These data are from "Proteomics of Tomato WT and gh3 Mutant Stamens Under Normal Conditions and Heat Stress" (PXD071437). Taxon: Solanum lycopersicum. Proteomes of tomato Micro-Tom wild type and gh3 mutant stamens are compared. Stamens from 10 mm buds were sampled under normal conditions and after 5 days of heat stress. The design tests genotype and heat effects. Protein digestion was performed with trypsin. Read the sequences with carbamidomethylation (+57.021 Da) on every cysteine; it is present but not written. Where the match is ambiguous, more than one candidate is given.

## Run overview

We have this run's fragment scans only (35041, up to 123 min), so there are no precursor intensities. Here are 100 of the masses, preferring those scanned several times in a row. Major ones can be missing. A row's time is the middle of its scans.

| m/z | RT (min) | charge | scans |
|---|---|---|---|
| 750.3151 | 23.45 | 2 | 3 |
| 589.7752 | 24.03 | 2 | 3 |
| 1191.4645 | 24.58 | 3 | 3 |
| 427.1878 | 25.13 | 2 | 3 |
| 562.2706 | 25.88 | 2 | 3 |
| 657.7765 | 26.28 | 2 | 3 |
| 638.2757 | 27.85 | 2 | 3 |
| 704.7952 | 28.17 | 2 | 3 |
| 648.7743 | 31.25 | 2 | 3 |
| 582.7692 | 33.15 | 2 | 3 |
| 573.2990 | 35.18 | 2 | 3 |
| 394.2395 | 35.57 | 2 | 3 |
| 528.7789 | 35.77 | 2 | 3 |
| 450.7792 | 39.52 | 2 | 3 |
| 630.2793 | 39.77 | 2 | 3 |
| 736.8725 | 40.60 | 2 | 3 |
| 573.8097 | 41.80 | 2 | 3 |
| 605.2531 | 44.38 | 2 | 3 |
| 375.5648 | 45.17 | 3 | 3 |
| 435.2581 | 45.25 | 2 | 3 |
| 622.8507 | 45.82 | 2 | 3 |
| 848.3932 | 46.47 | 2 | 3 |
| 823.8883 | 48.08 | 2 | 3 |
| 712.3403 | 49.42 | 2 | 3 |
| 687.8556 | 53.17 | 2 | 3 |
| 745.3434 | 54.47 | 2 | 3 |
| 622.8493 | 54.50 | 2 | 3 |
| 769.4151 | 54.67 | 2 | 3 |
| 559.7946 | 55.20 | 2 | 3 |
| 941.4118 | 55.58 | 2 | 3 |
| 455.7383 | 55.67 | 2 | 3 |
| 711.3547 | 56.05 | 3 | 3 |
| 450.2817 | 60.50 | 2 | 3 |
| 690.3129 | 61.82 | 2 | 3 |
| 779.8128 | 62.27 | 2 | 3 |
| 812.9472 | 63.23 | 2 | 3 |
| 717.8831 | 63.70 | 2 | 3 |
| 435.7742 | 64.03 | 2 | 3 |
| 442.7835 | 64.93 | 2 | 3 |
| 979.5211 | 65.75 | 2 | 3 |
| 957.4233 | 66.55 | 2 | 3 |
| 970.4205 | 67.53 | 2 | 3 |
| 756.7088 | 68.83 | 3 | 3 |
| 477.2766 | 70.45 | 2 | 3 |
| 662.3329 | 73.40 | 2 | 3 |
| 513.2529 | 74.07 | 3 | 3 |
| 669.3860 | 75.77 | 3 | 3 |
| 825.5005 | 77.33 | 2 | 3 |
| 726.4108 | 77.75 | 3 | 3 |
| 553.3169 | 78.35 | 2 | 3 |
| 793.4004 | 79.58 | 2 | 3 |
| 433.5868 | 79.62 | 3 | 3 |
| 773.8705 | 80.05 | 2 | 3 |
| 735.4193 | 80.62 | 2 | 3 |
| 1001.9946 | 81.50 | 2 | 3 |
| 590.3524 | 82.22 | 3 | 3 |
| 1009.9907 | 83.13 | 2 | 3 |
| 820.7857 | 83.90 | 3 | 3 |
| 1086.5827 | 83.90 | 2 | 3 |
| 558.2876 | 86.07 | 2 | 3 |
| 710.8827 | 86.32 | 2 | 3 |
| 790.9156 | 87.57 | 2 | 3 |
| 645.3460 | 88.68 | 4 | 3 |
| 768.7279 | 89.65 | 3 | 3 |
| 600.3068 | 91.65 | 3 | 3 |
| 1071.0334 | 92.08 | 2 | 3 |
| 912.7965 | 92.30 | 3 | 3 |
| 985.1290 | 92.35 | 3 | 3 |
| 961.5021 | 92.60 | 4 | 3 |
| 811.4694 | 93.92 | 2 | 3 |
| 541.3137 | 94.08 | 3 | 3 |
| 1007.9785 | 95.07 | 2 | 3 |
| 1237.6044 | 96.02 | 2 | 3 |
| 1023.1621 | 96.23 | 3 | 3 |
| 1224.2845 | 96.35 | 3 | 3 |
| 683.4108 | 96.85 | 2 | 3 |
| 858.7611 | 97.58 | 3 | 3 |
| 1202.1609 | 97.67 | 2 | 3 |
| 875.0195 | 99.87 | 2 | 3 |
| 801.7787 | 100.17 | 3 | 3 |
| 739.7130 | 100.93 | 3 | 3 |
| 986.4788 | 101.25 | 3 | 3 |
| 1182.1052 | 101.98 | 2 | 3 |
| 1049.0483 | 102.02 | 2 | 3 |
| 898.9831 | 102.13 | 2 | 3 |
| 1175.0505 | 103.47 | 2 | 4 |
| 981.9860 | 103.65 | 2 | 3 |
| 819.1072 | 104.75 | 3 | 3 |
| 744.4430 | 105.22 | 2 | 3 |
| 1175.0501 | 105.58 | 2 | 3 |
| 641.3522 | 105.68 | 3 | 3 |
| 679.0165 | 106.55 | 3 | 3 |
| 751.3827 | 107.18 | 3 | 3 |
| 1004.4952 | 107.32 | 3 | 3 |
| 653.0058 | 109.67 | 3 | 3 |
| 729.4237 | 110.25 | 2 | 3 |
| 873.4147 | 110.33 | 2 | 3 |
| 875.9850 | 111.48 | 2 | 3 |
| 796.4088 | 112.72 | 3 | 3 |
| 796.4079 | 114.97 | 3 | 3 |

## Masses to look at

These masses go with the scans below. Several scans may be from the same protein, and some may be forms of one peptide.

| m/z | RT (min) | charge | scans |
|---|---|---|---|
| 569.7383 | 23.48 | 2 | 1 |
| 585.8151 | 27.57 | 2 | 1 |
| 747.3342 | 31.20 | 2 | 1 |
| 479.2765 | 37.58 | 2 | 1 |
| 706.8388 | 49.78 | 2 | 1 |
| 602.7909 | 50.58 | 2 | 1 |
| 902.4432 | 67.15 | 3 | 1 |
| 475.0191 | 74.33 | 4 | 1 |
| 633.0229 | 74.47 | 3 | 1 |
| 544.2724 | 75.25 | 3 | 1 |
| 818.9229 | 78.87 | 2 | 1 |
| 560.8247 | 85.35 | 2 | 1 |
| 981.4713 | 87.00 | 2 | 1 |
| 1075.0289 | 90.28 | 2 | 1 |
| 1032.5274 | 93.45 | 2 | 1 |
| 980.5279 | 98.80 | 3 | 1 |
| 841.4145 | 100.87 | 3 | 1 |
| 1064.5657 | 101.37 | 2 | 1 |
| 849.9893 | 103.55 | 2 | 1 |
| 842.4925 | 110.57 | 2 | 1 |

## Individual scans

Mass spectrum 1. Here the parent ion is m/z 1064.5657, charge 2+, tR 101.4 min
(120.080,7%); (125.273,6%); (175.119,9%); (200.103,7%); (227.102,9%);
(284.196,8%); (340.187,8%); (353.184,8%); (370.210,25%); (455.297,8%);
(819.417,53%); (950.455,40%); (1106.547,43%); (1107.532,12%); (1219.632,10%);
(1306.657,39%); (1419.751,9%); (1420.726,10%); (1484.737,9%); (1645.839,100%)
Plausible peptides:
1) AQLGLPELSLGVMPGFGGTQR (0.99)
Protein: Uncharacterized protein (A0A3Q7I313)
Annotated peaks: imm F at 120.080; y1+ at 175.119; b2+ at 200.103; internal PE at 227.102; internal LGL at 284.196; internal LPE at 340.187; b4-NH3+ at 353.184; b4+ at 370.210; y8+ at 819.417; y9+ at 950.455; y11+ at 1106.547; y12+ at 1219.632; y13+ at 1306.657; y14+ at 1419.751; y16+ at 1645.839

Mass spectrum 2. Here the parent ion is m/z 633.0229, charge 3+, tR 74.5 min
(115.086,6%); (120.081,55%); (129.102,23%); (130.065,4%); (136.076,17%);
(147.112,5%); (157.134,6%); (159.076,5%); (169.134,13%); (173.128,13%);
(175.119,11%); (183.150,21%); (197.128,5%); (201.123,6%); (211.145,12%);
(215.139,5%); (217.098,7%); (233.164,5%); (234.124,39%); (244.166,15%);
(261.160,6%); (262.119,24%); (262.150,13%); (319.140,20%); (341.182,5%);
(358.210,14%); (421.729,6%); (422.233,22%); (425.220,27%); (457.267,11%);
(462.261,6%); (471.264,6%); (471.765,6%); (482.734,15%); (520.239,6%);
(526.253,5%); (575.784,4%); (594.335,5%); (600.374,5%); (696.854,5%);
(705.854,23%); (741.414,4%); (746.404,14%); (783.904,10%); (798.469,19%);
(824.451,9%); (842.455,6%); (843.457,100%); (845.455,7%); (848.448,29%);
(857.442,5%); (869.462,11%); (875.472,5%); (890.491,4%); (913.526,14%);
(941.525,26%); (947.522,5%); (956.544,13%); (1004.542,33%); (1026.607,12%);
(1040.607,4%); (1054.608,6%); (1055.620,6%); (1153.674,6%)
Plausible peptides:
1) KPRPDFTVLPIIEESR (0.99)
Protein: Uncharacterized protein (A0A3Q7I313)
Annotated peaks: imm F at 120.081; y1+ at 175.119; y2+ at 262.150; b7++ at 421.729; y7++ at 422.233; b8-H2O++ at 462.261; b8++ at 471.264; b8++ 13C at 471.765; y4+ at 520.239; b5+ at 594.335; b6+ at 741.414; y6+ at 746.404; b7-H2O+ at 824.451; b7+ at 842.455; y7+ at 843.457; a8+ at 913.526; b8+ at 941.525; y8+ at 956.544; a9+ at 1026.607; b9+ at 1054.608; y9+ at 1055.620
Further peaks fit a co-eluting peptide: NFGVTEFINPK (2+), giving y1+ at 147.112; y2+ at 244.166; b2+ at 262.119; b3+ at 319.140; y3+ at 358.210; y7+ at 848.448; y8+ at 947.522; y9+ at 1004.542

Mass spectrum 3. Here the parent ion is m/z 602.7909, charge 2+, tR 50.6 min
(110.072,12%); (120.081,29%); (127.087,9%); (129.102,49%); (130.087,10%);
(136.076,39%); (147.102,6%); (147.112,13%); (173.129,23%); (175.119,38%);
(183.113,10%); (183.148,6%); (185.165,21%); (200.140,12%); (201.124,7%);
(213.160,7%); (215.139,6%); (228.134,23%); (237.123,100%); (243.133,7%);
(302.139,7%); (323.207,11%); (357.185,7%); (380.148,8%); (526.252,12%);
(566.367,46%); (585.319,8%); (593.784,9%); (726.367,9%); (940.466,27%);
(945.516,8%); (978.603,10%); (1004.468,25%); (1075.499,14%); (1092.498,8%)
Plausible peptides:
1) TYDVSITYDK (0.99)
Protein: Autophagy-related protein 3 (LOC101249556, A0A3Q7GTM8)
Annotated peaks: y1-H2O+ at 129.102; y1-NH3+ at 130.087; imm Y at 136.076; y1+ at 147.112; a2+ at 237.123; b3+ at 380.148; y4+ at 526.252; parent-H2O++ at 593.784; y6+ at 726.367; y8+ at 940.466

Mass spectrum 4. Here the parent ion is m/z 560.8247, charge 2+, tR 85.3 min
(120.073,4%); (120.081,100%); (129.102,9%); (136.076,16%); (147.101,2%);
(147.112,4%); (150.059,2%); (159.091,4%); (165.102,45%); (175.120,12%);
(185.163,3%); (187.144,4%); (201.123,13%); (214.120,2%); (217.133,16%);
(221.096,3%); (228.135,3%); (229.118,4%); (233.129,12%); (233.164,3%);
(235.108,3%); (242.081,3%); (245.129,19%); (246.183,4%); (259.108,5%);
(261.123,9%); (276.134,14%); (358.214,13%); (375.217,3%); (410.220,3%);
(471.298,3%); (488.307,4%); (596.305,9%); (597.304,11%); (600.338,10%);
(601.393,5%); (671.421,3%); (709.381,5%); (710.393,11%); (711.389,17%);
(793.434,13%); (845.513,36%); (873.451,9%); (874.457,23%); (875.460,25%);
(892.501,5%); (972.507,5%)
Plausible peptides:
1) FQPFLLEVK (0.99)
Protein: glutathione transferase (LOC101256964, A0A3Q7FYN5)
Annotated peaks: imm F at 120.081; y1-H2O+ at 129.102; y1+ at 147.112; y2+ at 246.183; b2-NH3+ at 259.108; b2+ at 276.134; internal PFL at 358.214; internal PFLL at 471.298; y4+ at 488.307; internal PFLLE at 600.338; y5+ at 601.393; y7+ at 845.513; b7+ at 875.460

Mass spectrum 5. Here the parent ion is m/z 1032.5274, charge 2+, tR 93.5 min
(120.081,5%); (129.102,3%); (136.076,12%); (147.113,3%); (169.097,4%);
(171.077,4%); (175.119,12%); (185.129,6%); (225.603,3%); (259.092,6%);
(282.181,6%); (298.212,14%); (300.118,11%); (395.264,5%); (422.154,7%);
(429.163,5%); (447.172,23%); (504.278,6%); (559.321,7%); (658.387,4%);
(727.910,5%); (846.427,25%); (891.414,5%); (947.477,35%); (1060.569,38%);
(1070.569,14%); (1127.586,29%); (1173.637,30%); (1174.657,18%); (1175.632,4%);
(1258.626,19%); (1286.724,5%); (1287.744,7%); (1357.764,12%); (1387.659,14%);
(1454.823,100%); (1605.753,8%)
Plausible peptides:
1) STEEYPALLLTGGLDETVR (0.99)
Protein: Uncharacterized protein (LOC101246693, A0A3Q7J3V4)
Annotated peaks: imm Y at 136.076; internal PA at 169.097; b2-H2O+ at 171.077; y1+ at 175.119; internal AL at 185.129; internal EE at 259.092; internal PAL at 282.181; internal ALL at 298.212; b3-H2O+ at 300.118; internal PALL at 395.264; internal EEY at 422.154; b4-H2O+ at 429.163; b4+ at 447.172; y4+ at 504.278; y14++ at 727.910; y8+ at 846.427; b8+ at 891.414; y9+ at 947.477; y10+ at 1060.569; y11+ at 1173.637; y12+ at 1286.724; y13+ at 1357.764; y14+ at 1454.823

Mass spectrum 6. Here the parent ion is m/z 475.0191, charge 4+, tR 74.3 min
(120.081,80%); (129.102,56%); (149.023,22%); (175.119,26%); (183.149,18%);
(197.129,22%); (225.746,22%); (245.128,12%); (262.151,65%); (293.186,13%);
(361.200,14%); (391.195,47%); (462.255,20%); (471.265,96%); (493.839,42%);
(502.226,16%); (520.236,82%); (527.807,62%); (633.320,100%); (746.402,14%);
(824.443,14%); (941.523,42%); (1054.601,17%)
Same neutral mass as scan 2, at another charge and at about the same time. Shared peaks include that scan's b8+, b8++, b9+, y1+, y2+, y4+ and y6+.
Plausible peptides:
1) KPRPDFTVLPIIEESR (0.99)
Protein: Uncharacterized protein (A0A3Q7I313)
Annotated peaks: imm F at 120.081; y1+ at 175.119; y2-NH3+ at 245.128; y2+ at 262.151; y3+ at 391.195; b8-H2O++ at 462.255; b8++ at 471.265; y4-H2O+ at 502.226; y4+ at 520.236; b9++ at 527.807; y5+ at 633.320; y6+ at 746.402; b7-H2O+ at 824.443; b8+ at 941.523; b9+ at 1054.601

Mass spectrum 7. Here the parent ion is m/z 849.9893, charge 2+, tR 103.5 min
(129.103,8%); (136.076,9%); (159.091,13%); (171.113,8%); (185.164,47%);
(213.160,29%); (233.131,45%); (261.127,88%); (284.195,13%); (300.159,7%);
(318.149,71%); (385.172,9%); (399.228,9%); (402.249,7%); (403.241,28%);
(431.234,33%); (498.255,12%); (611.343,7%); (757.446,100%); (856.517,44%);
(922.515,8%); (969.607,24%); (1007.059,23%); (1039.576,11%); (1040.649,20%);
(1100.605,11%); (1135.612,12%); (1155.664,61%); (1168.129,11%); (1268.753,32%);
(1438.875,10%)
Plausible peptides:
1) M(ox)LGLIDAIVPSAELLK (0.99)
Protein: Uncharacterized protein (A0A3Q7I313)
Annotated peaks: y1-H2O+ at 129.103; internal LG at 171.113; internal IV-CO at 185.164; internal IV at 213.160; a2+ at 233.131; b2+ at 261.127; internal IDA at 300.159; b3+ at 318.149; internal PSAE at 385.172; internal GLID at 399.228; a4+ at 403.241; b4+ at 431.234; internal PSAEL at 498.255; internal PSAELL at 611.343; y7+ at 757.446; y8+ at 856.517; y9+ at 969.607; y10+ at 1040.649; y11+ at 1155.664; y12+ at 1268.753

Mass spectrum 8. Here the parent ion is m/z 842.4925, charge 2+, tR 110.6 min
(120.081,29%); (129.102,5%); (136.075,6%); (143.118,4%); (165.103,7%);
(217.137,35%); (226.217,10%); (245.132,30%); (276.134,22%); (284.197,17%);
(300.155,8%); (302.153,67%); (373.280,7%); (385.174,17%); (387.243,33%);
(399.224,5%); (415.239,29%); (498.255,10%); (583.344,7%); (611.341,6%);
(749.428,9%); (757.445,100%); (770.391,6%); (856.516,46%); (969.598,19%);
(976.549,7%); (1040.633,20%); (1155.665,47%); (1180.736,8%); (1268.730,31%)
Plausible peptides:
1) MLGLIDAIVPSAELLK picked at isotope +1 (0.99)
Protein: Uncharacterized protein (A0A3Q7I313)
Annotated peaks: y1-H2O+ at 129.102; a2+ at 217.137; b2+ at 245.132; internal LGL at 284.197; internal IDA at 300.155; b3+ at 302.153; y3+ at 373.280; internal PSAE at 385.174; a4+ at 387.243; internal GLID at 399.224; b4+ at 415.239; internal PSAEL at 498.255; internal PSAELL at 611.341; y7+ at 757.445; y8+ at 856.516; y9+ at 969.598; y10+ at 1040.633; y11+ at 1155.665; y12+ at 1268.730

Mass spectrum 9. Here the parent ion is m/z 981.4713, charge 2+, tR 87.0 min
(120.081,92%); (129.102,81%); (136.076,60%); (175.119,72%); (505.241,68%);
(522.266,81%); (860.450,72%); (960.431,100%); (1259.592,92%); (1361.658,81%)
Plausible peptides:
1) ASDLDVTSVLGM(ox)SFPSYR picked at isotope +1 (0.60)
Protein: Uncharacterized protein (A0A3Q7I313), if the peptide is right
Annotated peaks: imm F at 120.081; imm Y at 136.076; y1+ at 175.119; y4-NH3+ at 505.241; y4+ at 522.266; y8+ at 960.431; y11+ at 1259.592

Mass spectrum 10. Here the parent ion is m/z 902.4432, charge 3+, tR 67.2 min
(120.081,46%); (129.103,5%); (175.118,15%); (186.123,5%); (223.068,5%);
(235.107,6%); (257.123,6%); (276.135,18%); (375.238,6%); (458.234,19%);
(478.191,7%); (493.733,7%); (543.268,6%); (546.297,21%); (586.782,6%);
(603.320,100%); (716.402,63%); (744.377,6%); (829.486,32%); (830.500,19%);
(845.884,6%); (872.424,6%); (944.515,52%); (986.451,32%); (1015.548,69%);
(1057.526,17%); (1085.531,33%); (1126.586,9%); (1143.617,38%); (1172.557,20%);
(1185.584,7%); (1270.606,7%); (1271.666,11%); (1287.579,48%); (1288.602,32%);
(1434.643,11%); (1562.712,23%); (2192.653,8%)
Plausible peptides:
1) EATRPSETNVSDFQQADILGGNSIR (0.99)
Protein: Uncharacterized protein (A0A3Q7FTG5)
Annotated peaks: imm F at 120.081; y1+ at 175.118; internal QQ at 257.123; internal FQ at 276.135; y3+ at 375.238; b4+ at 458.234; internal SDFQ at 478.191; b9++ at 493.733; b10++ at 543.268; y5+ at 546.297; b11++ at 586.782; y6+ at 603.320; y7+ at 716.402; y8+ at 829.486; b15++ at 845.884; b8+ at 872.424; y9+ at 944.515; b9+ at 986.451; y10+ at 1015.548; a10+ at 1057.526; b10+ at 1085.531; y11-NH3+ at 1126.586; y11+ at 1143.617; b11+ at 1172.557; y12+ at 1271.666; b12+ at 1287.579; b13+ at 1434.643; b14+ at 1562.712

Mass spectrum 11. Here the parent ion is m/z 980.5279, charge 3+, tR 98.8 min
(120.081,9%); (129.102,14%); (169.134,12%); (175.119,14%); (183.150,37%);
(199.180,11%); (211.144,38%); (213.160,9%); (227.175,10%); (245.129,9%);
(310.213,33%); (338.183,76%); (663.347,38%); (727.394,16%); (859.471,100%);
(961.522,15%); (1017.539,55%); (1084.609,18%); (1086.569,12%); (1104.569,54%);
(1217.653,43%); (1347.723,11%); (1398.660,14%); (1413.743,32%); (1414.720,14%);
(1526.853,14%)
Plausible peptides: no confident match

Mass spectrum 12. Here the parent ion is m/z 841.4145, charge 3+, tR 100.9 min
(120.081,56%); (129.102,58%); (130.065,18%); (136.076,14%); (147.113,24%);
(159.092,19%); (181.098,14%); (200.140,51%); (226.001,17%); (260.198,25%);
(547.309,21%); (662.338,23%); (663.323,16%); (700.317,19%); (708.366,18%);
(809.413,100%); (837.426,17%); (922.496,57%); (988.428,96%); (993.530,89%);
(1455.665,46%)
Plausible peptides:
1) KEDLSNWDPTETLALFDSAELK (0.90)
Protein: PB1 domain-containing protein (LOC101268827, A0A3Q7F5I1)
Annotated peaks: imm F at 120.081; y1-H2O+ at 129.102; y1+ at 147.113; imm W at 159.092; y2+ at 260.198; y5+ at 547.309; y6+ at 662.338; b12-NH3++ at 700.317; y7+ at 809.413; y8+ at 922.496; b8+ at 988.428; y9+ at 993.530

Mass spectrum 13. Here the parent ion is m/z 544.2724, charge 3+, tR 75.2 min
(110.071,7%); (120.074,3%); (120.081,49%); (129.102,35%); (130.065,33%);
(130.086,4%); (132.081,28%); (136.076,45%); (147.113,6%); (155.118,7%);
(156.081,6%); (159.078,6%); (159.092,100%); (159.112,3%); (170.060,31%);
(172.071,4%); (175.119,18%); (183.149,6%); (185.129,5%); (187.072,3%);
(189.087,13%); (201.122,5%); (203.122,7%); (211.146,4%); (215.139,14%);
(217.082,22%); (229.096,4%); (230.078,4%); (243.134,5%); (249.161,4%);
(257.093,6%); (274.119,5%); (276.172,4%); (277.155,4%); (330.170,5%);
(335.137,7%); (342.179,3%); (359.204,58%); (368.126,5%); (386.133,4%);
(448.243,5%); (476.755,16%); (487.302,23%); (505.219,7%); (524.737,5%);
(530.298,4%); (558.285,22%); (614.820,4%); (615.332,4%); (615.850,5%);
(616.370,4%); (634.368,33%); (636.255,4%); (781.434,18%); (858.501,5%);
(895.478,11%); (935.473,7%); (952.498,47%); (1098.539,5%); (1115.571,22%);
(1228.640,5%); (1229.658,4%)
Plausible peptides:
1) WSELYGNFFKPSR (0.99)
Protein: Uncharacterized protein (A0A3Q7I313)
Annotated peaks: imm F at 120.081; imm Y at 136.076; imm W at 159.092; internal GN at 172.071; y1+ at 175.119; internal SE-CO at 189.087; internal EL-CO at 215.139; internal SE at 217.082; internal EL at 243.134; internal LY-CO at 249.161; b2+ at 274.119; internal FK at 276.172; internal LY at 277.155; internal YGN at 335.137; y3-NH3+ at 342.179; y3+ at 359.204; y7++ at 448.243; y8++ at 476.755; y4+ at 487.302; y9++ at 558.285; y10++ at 614.820; y5+ at 634.368; y6+ at 781.434; y7+ at 895.478; y8-NH3+ at 935.473; y8+ at 952.498; y9-NH3+ at 1098.539; y9+ at 1115.571; y10+ at 1228.640

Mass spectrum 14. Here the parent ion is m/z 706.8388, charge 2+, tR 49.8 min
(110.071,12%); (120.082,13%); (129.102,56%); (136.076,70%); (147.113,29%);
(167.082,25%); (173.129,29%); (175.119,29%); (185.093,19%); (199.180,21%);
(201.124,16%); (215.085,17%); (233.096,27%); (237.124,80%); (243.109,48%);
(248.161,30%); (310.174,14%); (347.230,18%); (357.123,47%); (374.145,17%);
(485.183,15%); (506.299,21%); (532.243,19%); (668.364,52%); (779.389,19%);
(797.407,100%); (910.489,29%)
Plausible peptides:
1) EMNQIEGYTVTK (0.99)
Protein: glutathione transferase (LOC101256964, A0A3Q7FYN5)
Annotated peaks: y1-H2O+ at 129.102; imm Y at 136.076; y1+ at 147.113; internal TV-CO at 173.129; internal TV at 201.124; a2+ at 233.096; internal NQ at 243.109; y2+ at 248.161; y3+ at 347.230; b3-H2O+ at 357.123; b4-H2O+ at 485.183; y6+ at 668.364; y7-H2O+ at 779.389; y7+ at 797.407; y8+ at 910.489

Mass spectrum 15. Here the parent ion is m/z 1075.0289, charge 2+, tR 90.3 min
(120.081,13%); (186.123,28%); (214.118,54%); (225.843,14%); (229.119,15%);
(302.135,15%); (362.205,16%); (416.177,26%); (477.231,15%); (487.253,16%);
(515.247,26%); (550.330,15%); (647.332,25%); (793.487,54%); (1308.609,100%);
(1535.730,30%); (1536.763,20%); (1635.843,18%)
Plausible peptides:
1) NVSDVVNLGSGMLTDAVDGGTK (0.90)
Protein: Uncharacterized protein (A0A3Q7FTG5)
Annotated peaks: a2+ at 186.123; b2+ at 214.118; internal VSD at 302.135; y4+ at 362.205; b4+ at 416.177; y5+ at 477.231; a5+ at 487.253; b5+ at 515.247; y7+ at 647.332; y14+ at 1308.609; y16+ at 1535.730

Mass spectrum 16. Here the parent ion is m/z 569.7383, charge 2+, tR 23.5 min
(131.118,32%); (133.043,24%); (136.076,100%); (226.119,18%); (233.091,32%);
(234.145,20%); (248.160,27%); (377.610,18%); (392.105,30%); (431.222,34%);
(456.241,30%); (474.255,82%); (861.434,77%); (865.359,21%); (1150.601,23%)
Plausible peptides:
1) ICCACPETK (0.90)
Protein: Cytochrome c oxidase copper chaperone (LOC101267272, A0A3Q7IAH7)
Annotated peaks: imm C(cam) at 133.043; y2+ at 248.160; internal CCA at 392.105; y4-H2O+ at 456.241; y4+ at 474.255; y7+ at 865.359

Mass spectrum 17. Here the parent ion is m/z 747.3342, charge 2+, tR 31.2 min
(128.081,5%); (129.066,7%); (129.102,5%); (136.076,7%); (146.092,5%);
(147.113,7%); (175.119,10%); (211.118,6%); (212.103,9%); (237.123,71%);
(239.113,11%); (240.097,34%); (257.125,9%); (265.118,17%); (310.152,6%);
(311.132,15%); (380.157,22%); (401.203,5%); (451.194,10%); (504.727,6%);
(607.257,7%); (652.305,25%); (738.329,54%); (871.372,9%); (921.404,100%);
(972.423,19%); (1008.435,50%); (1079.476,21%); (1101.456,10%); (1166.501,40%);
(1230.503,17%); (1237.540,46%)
Plausible peptides:
1) QQASASPGDNSFER (0.99)
Protein: Uncharacterized protein (A0A3Q7FTG5)
Annotated peaks: y1+ at 175.119; b2-H2O+ at 239.113; b2-NH3+ at 240.097; b2+ at 257.125; b3-H2O+ at 310.152; b3-NH3+ at 311.132; y9++ at 504.727; y5+ at 652.305; parent-H2O++ at 738.329; y8+ at 921.404; y9+ at 1008.435; y10+ at 1079.476; y11+ at 1166.501; y12+ at 1237.540

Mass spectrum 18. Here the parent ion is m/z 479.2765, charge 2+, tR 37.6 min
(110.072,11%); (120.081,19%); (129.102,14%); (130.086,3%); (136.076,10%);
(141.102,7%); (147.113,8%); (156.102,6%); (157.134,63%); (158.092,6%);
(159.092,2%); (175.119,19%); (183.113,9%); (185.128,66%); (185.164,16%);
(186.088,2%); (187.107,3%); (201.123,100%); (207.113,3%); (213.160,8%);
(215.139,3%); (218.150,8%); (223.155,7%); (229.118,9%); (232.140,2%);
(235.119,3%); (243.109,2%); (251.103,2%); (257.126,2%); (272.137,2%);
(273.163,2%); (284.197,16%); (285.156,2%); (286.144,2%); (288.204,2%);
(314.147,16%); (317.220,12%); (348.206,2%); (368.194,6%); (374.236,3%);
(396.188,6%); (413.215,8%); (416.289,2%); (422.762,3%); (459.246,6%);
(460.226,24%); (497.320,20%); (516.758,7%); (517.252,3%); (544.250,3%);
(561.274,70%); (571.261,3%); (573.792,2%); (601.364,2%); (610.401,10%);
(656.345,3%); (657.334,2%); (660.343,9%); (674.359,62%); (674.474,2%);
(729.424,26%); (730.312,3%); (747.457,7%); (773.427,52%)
Plausible peptides:
1) AIVLTGNGGR (0.99)
Protein: Uncharacterized protein (A0A3Q7I313)
Annotated peaks: a2+ at 157.134; y1-NH3+ at 158.092; y1+ at 175.119; b2+ at 185.128; internal IV-CO at 185.164; internal IV at 213.160; internal LT at 215.139; y2+ at 232.140; y3-NH3+ at 272.137; b3+ at 284.197; y5+ at 460.226; y6-NH3+ at 544.250; y6+ at 561.274; y7-H2O+ at 656.345; y7-NH3+ at 657.334; y7+ at 674.359; y8+ at 773.427

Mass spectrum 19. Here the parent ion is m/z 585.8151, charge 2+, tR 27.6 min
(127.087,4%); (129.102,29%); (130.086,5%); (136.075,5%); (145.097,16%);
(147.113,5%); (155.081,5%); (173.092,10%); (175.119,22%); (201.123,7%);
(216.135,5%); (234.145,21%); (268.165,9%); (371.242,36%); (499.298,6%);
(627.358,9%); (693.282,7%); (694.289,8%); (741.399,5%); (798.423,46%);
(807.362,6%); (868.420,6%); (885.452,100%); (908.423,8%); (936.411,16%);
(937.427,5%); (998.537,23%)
Plausible peptides:
1) ATLSGNQQPVR (0.99)
Protein: Nucleoid-associated protein (LOC101251012, A0A3Q7HHG3)
Annotated peaks: a2+ at 145.097; b2-H2O+ at 155.081; b2+ at 173.092; y1+ at 175.119; internal LS at 201.123; b3-H2O+ at 268.165; y3+ at 371.242; y4+ at 499.298; y5+ at 627.358; y6+ at 741.399; y7+ at 798.423; y8-NH3+ at 868.420; y8+ at 885.452; y9+ at 998.537

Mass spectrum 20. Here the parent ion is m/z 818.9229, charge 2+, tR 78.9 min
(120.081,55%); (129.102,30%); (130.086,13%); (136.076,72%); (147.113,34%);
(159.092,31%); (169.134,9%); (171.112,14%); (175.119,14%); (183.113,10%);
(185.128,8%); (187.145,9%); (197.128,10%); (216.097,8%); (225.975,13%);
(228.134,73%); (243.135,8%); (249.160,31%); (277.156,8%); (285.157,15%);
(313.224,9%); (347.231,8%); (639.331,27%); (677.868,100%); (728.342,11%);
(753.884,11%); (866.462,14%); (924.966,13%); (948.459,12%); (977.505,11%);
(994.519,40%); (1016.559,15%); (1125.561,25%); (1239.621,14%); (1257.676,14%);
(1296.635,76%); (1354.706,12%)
Plausible peptides:
1) AGVLGNMQNLYETVK (0.99)
Protein: Nucleoid-associated protein (LOC101251012, A0A3Q7HHG3)
Annotated peaks: y1-H2O+ at 129.102; y1-NH3+ at 130.086; imm Y at 136.076; y1+ at 147.113; internal LG at 171.112; b3+ at 228.134; internal LY-CO at 249.160; internal LY at 277.156; internal LGN at 285.157; y3+ at 347.231; y5+ at 639.331; y7+ at 866.462; y8-NH3+ at 977.505; y8+ at 994.519; y9+ at 1125.561; y11+ at 1296.635

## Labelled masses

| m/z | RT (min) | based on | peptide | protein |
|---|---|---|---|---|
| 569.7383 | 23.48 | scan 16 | ICCACPETK | Cytochrome c oxidase copper chaperone (A0A3Q7IAH7) |
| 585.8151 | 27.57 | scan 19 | ATLSGNQQPVR | Nucleoid-associated protein (A0A3Q7HHG3) |
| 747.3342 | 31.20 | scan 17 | QQASASPGDNSFER | Uncharacterized protein (A0A3Q7FTG5) |
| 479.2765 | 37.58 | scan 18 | AIVLTGNGGR | Uncharacterized protein (A0A3Q7I313) |
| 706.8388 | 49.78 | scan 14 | EMNQIEGYTVTK | glutathione transferase (A0A3Q7FYN5) |
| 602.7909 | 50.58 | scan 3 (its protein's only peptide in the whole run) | TYDVSITYDK | Autophagy-related protein 3 (A0A3Q7GTM8) (rests on one peptide) |
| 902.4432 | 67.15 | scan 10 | EATRPSETNVSDFQQADILGGNSIR | Uncharacterized protein (A0A3Q7FTG5) |
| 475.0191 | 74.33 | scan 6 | KPRPDFTVLPIIEESR | Uncharacterized protein (A0A3Q7I313) |
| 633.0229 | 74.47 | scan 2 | KPRPDFTVLPIIEESR | Uncharacterized protein (A0A3Q7I313) |
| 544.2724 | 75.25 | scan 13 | WSELYGNFFKPSR | Uncharacterized protein (A0A3Q7I313) |
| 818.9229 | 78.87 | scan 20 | AGVLGNMQNLYETVK | Nucleoid-associated protein (A0A3Q7HHG3) |
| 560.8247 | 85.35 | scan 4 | FQPFLLEVK | glutathione transferase (A0A3Q7FYN5) |
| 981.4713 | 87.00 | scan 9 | ASDLDVTSVLGM(ox)SFPSYR picked at isotope +1 (uncertain) | Uncharacterized protein (A0A3Q7I313), if the peptide is right |
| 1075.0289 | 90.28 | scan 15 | NVSDVVNLGSGMLTDAVDGGTK | Uncharacterized protein (A0A3Q7FTG5) |
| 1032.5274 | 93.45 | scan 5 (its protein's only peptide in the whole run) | STEEYPALLLTGGLDETVR | Uncharacterized protein (A0A3Q7J3V4) (rests on one peptide) |
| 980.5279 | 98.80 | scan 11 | no label | - |
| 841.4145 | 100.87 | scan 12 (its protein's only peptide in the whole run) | KEDLSNWDPTETLALFDSAELK | PB1 domain-containing protein (A0A3Q7F5I1) (rests on one peptide) |
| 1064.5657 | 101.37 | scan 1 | AQLGLPELSLGVMPGFGGTQR | Uncharacterized protein (A0A3Q7I313) |
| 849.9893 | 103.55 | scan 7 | M(ox)LGLIDAIVPSAELLK | Uncharacterized protein (A0A3Q7I313) |
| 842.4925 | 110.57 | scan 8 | MLGLIDAIVPSAELLK picked at isotope +1 | Uncharacterized protein (A0A3Q7I313) |

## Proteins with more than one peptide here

- Scans 1, 2, 6, 7, 8, 13 and 18: 5 peptides of Uncharacterized protein (A0A3Q7I313). These scans cover residues 51-60, 129-149, 176-191, 624-639 and 721-733 of its 758 residues. Scan 9 may belong here too.
- Scans 4 and 14: 2 peptides of glutathione transferase (LOC101256964, A0A3Q7FYN5). These scans cover residues 239-247 and 264-275 of its 293 residues.
- Scans 10, 15 and 17: 3 peptides of Uncharacterized protein (A0A3Q7FTG5). These scans cover residues 342-355, 457-481 and 509-530 of its 542 residues.
- Scans 19 and 20: 2 peptides of Nucleoid-associated protein (LOC101251012, A0A3Q7HHG3). These scans cover residues 80-94 and 127-137 of its 192 residues.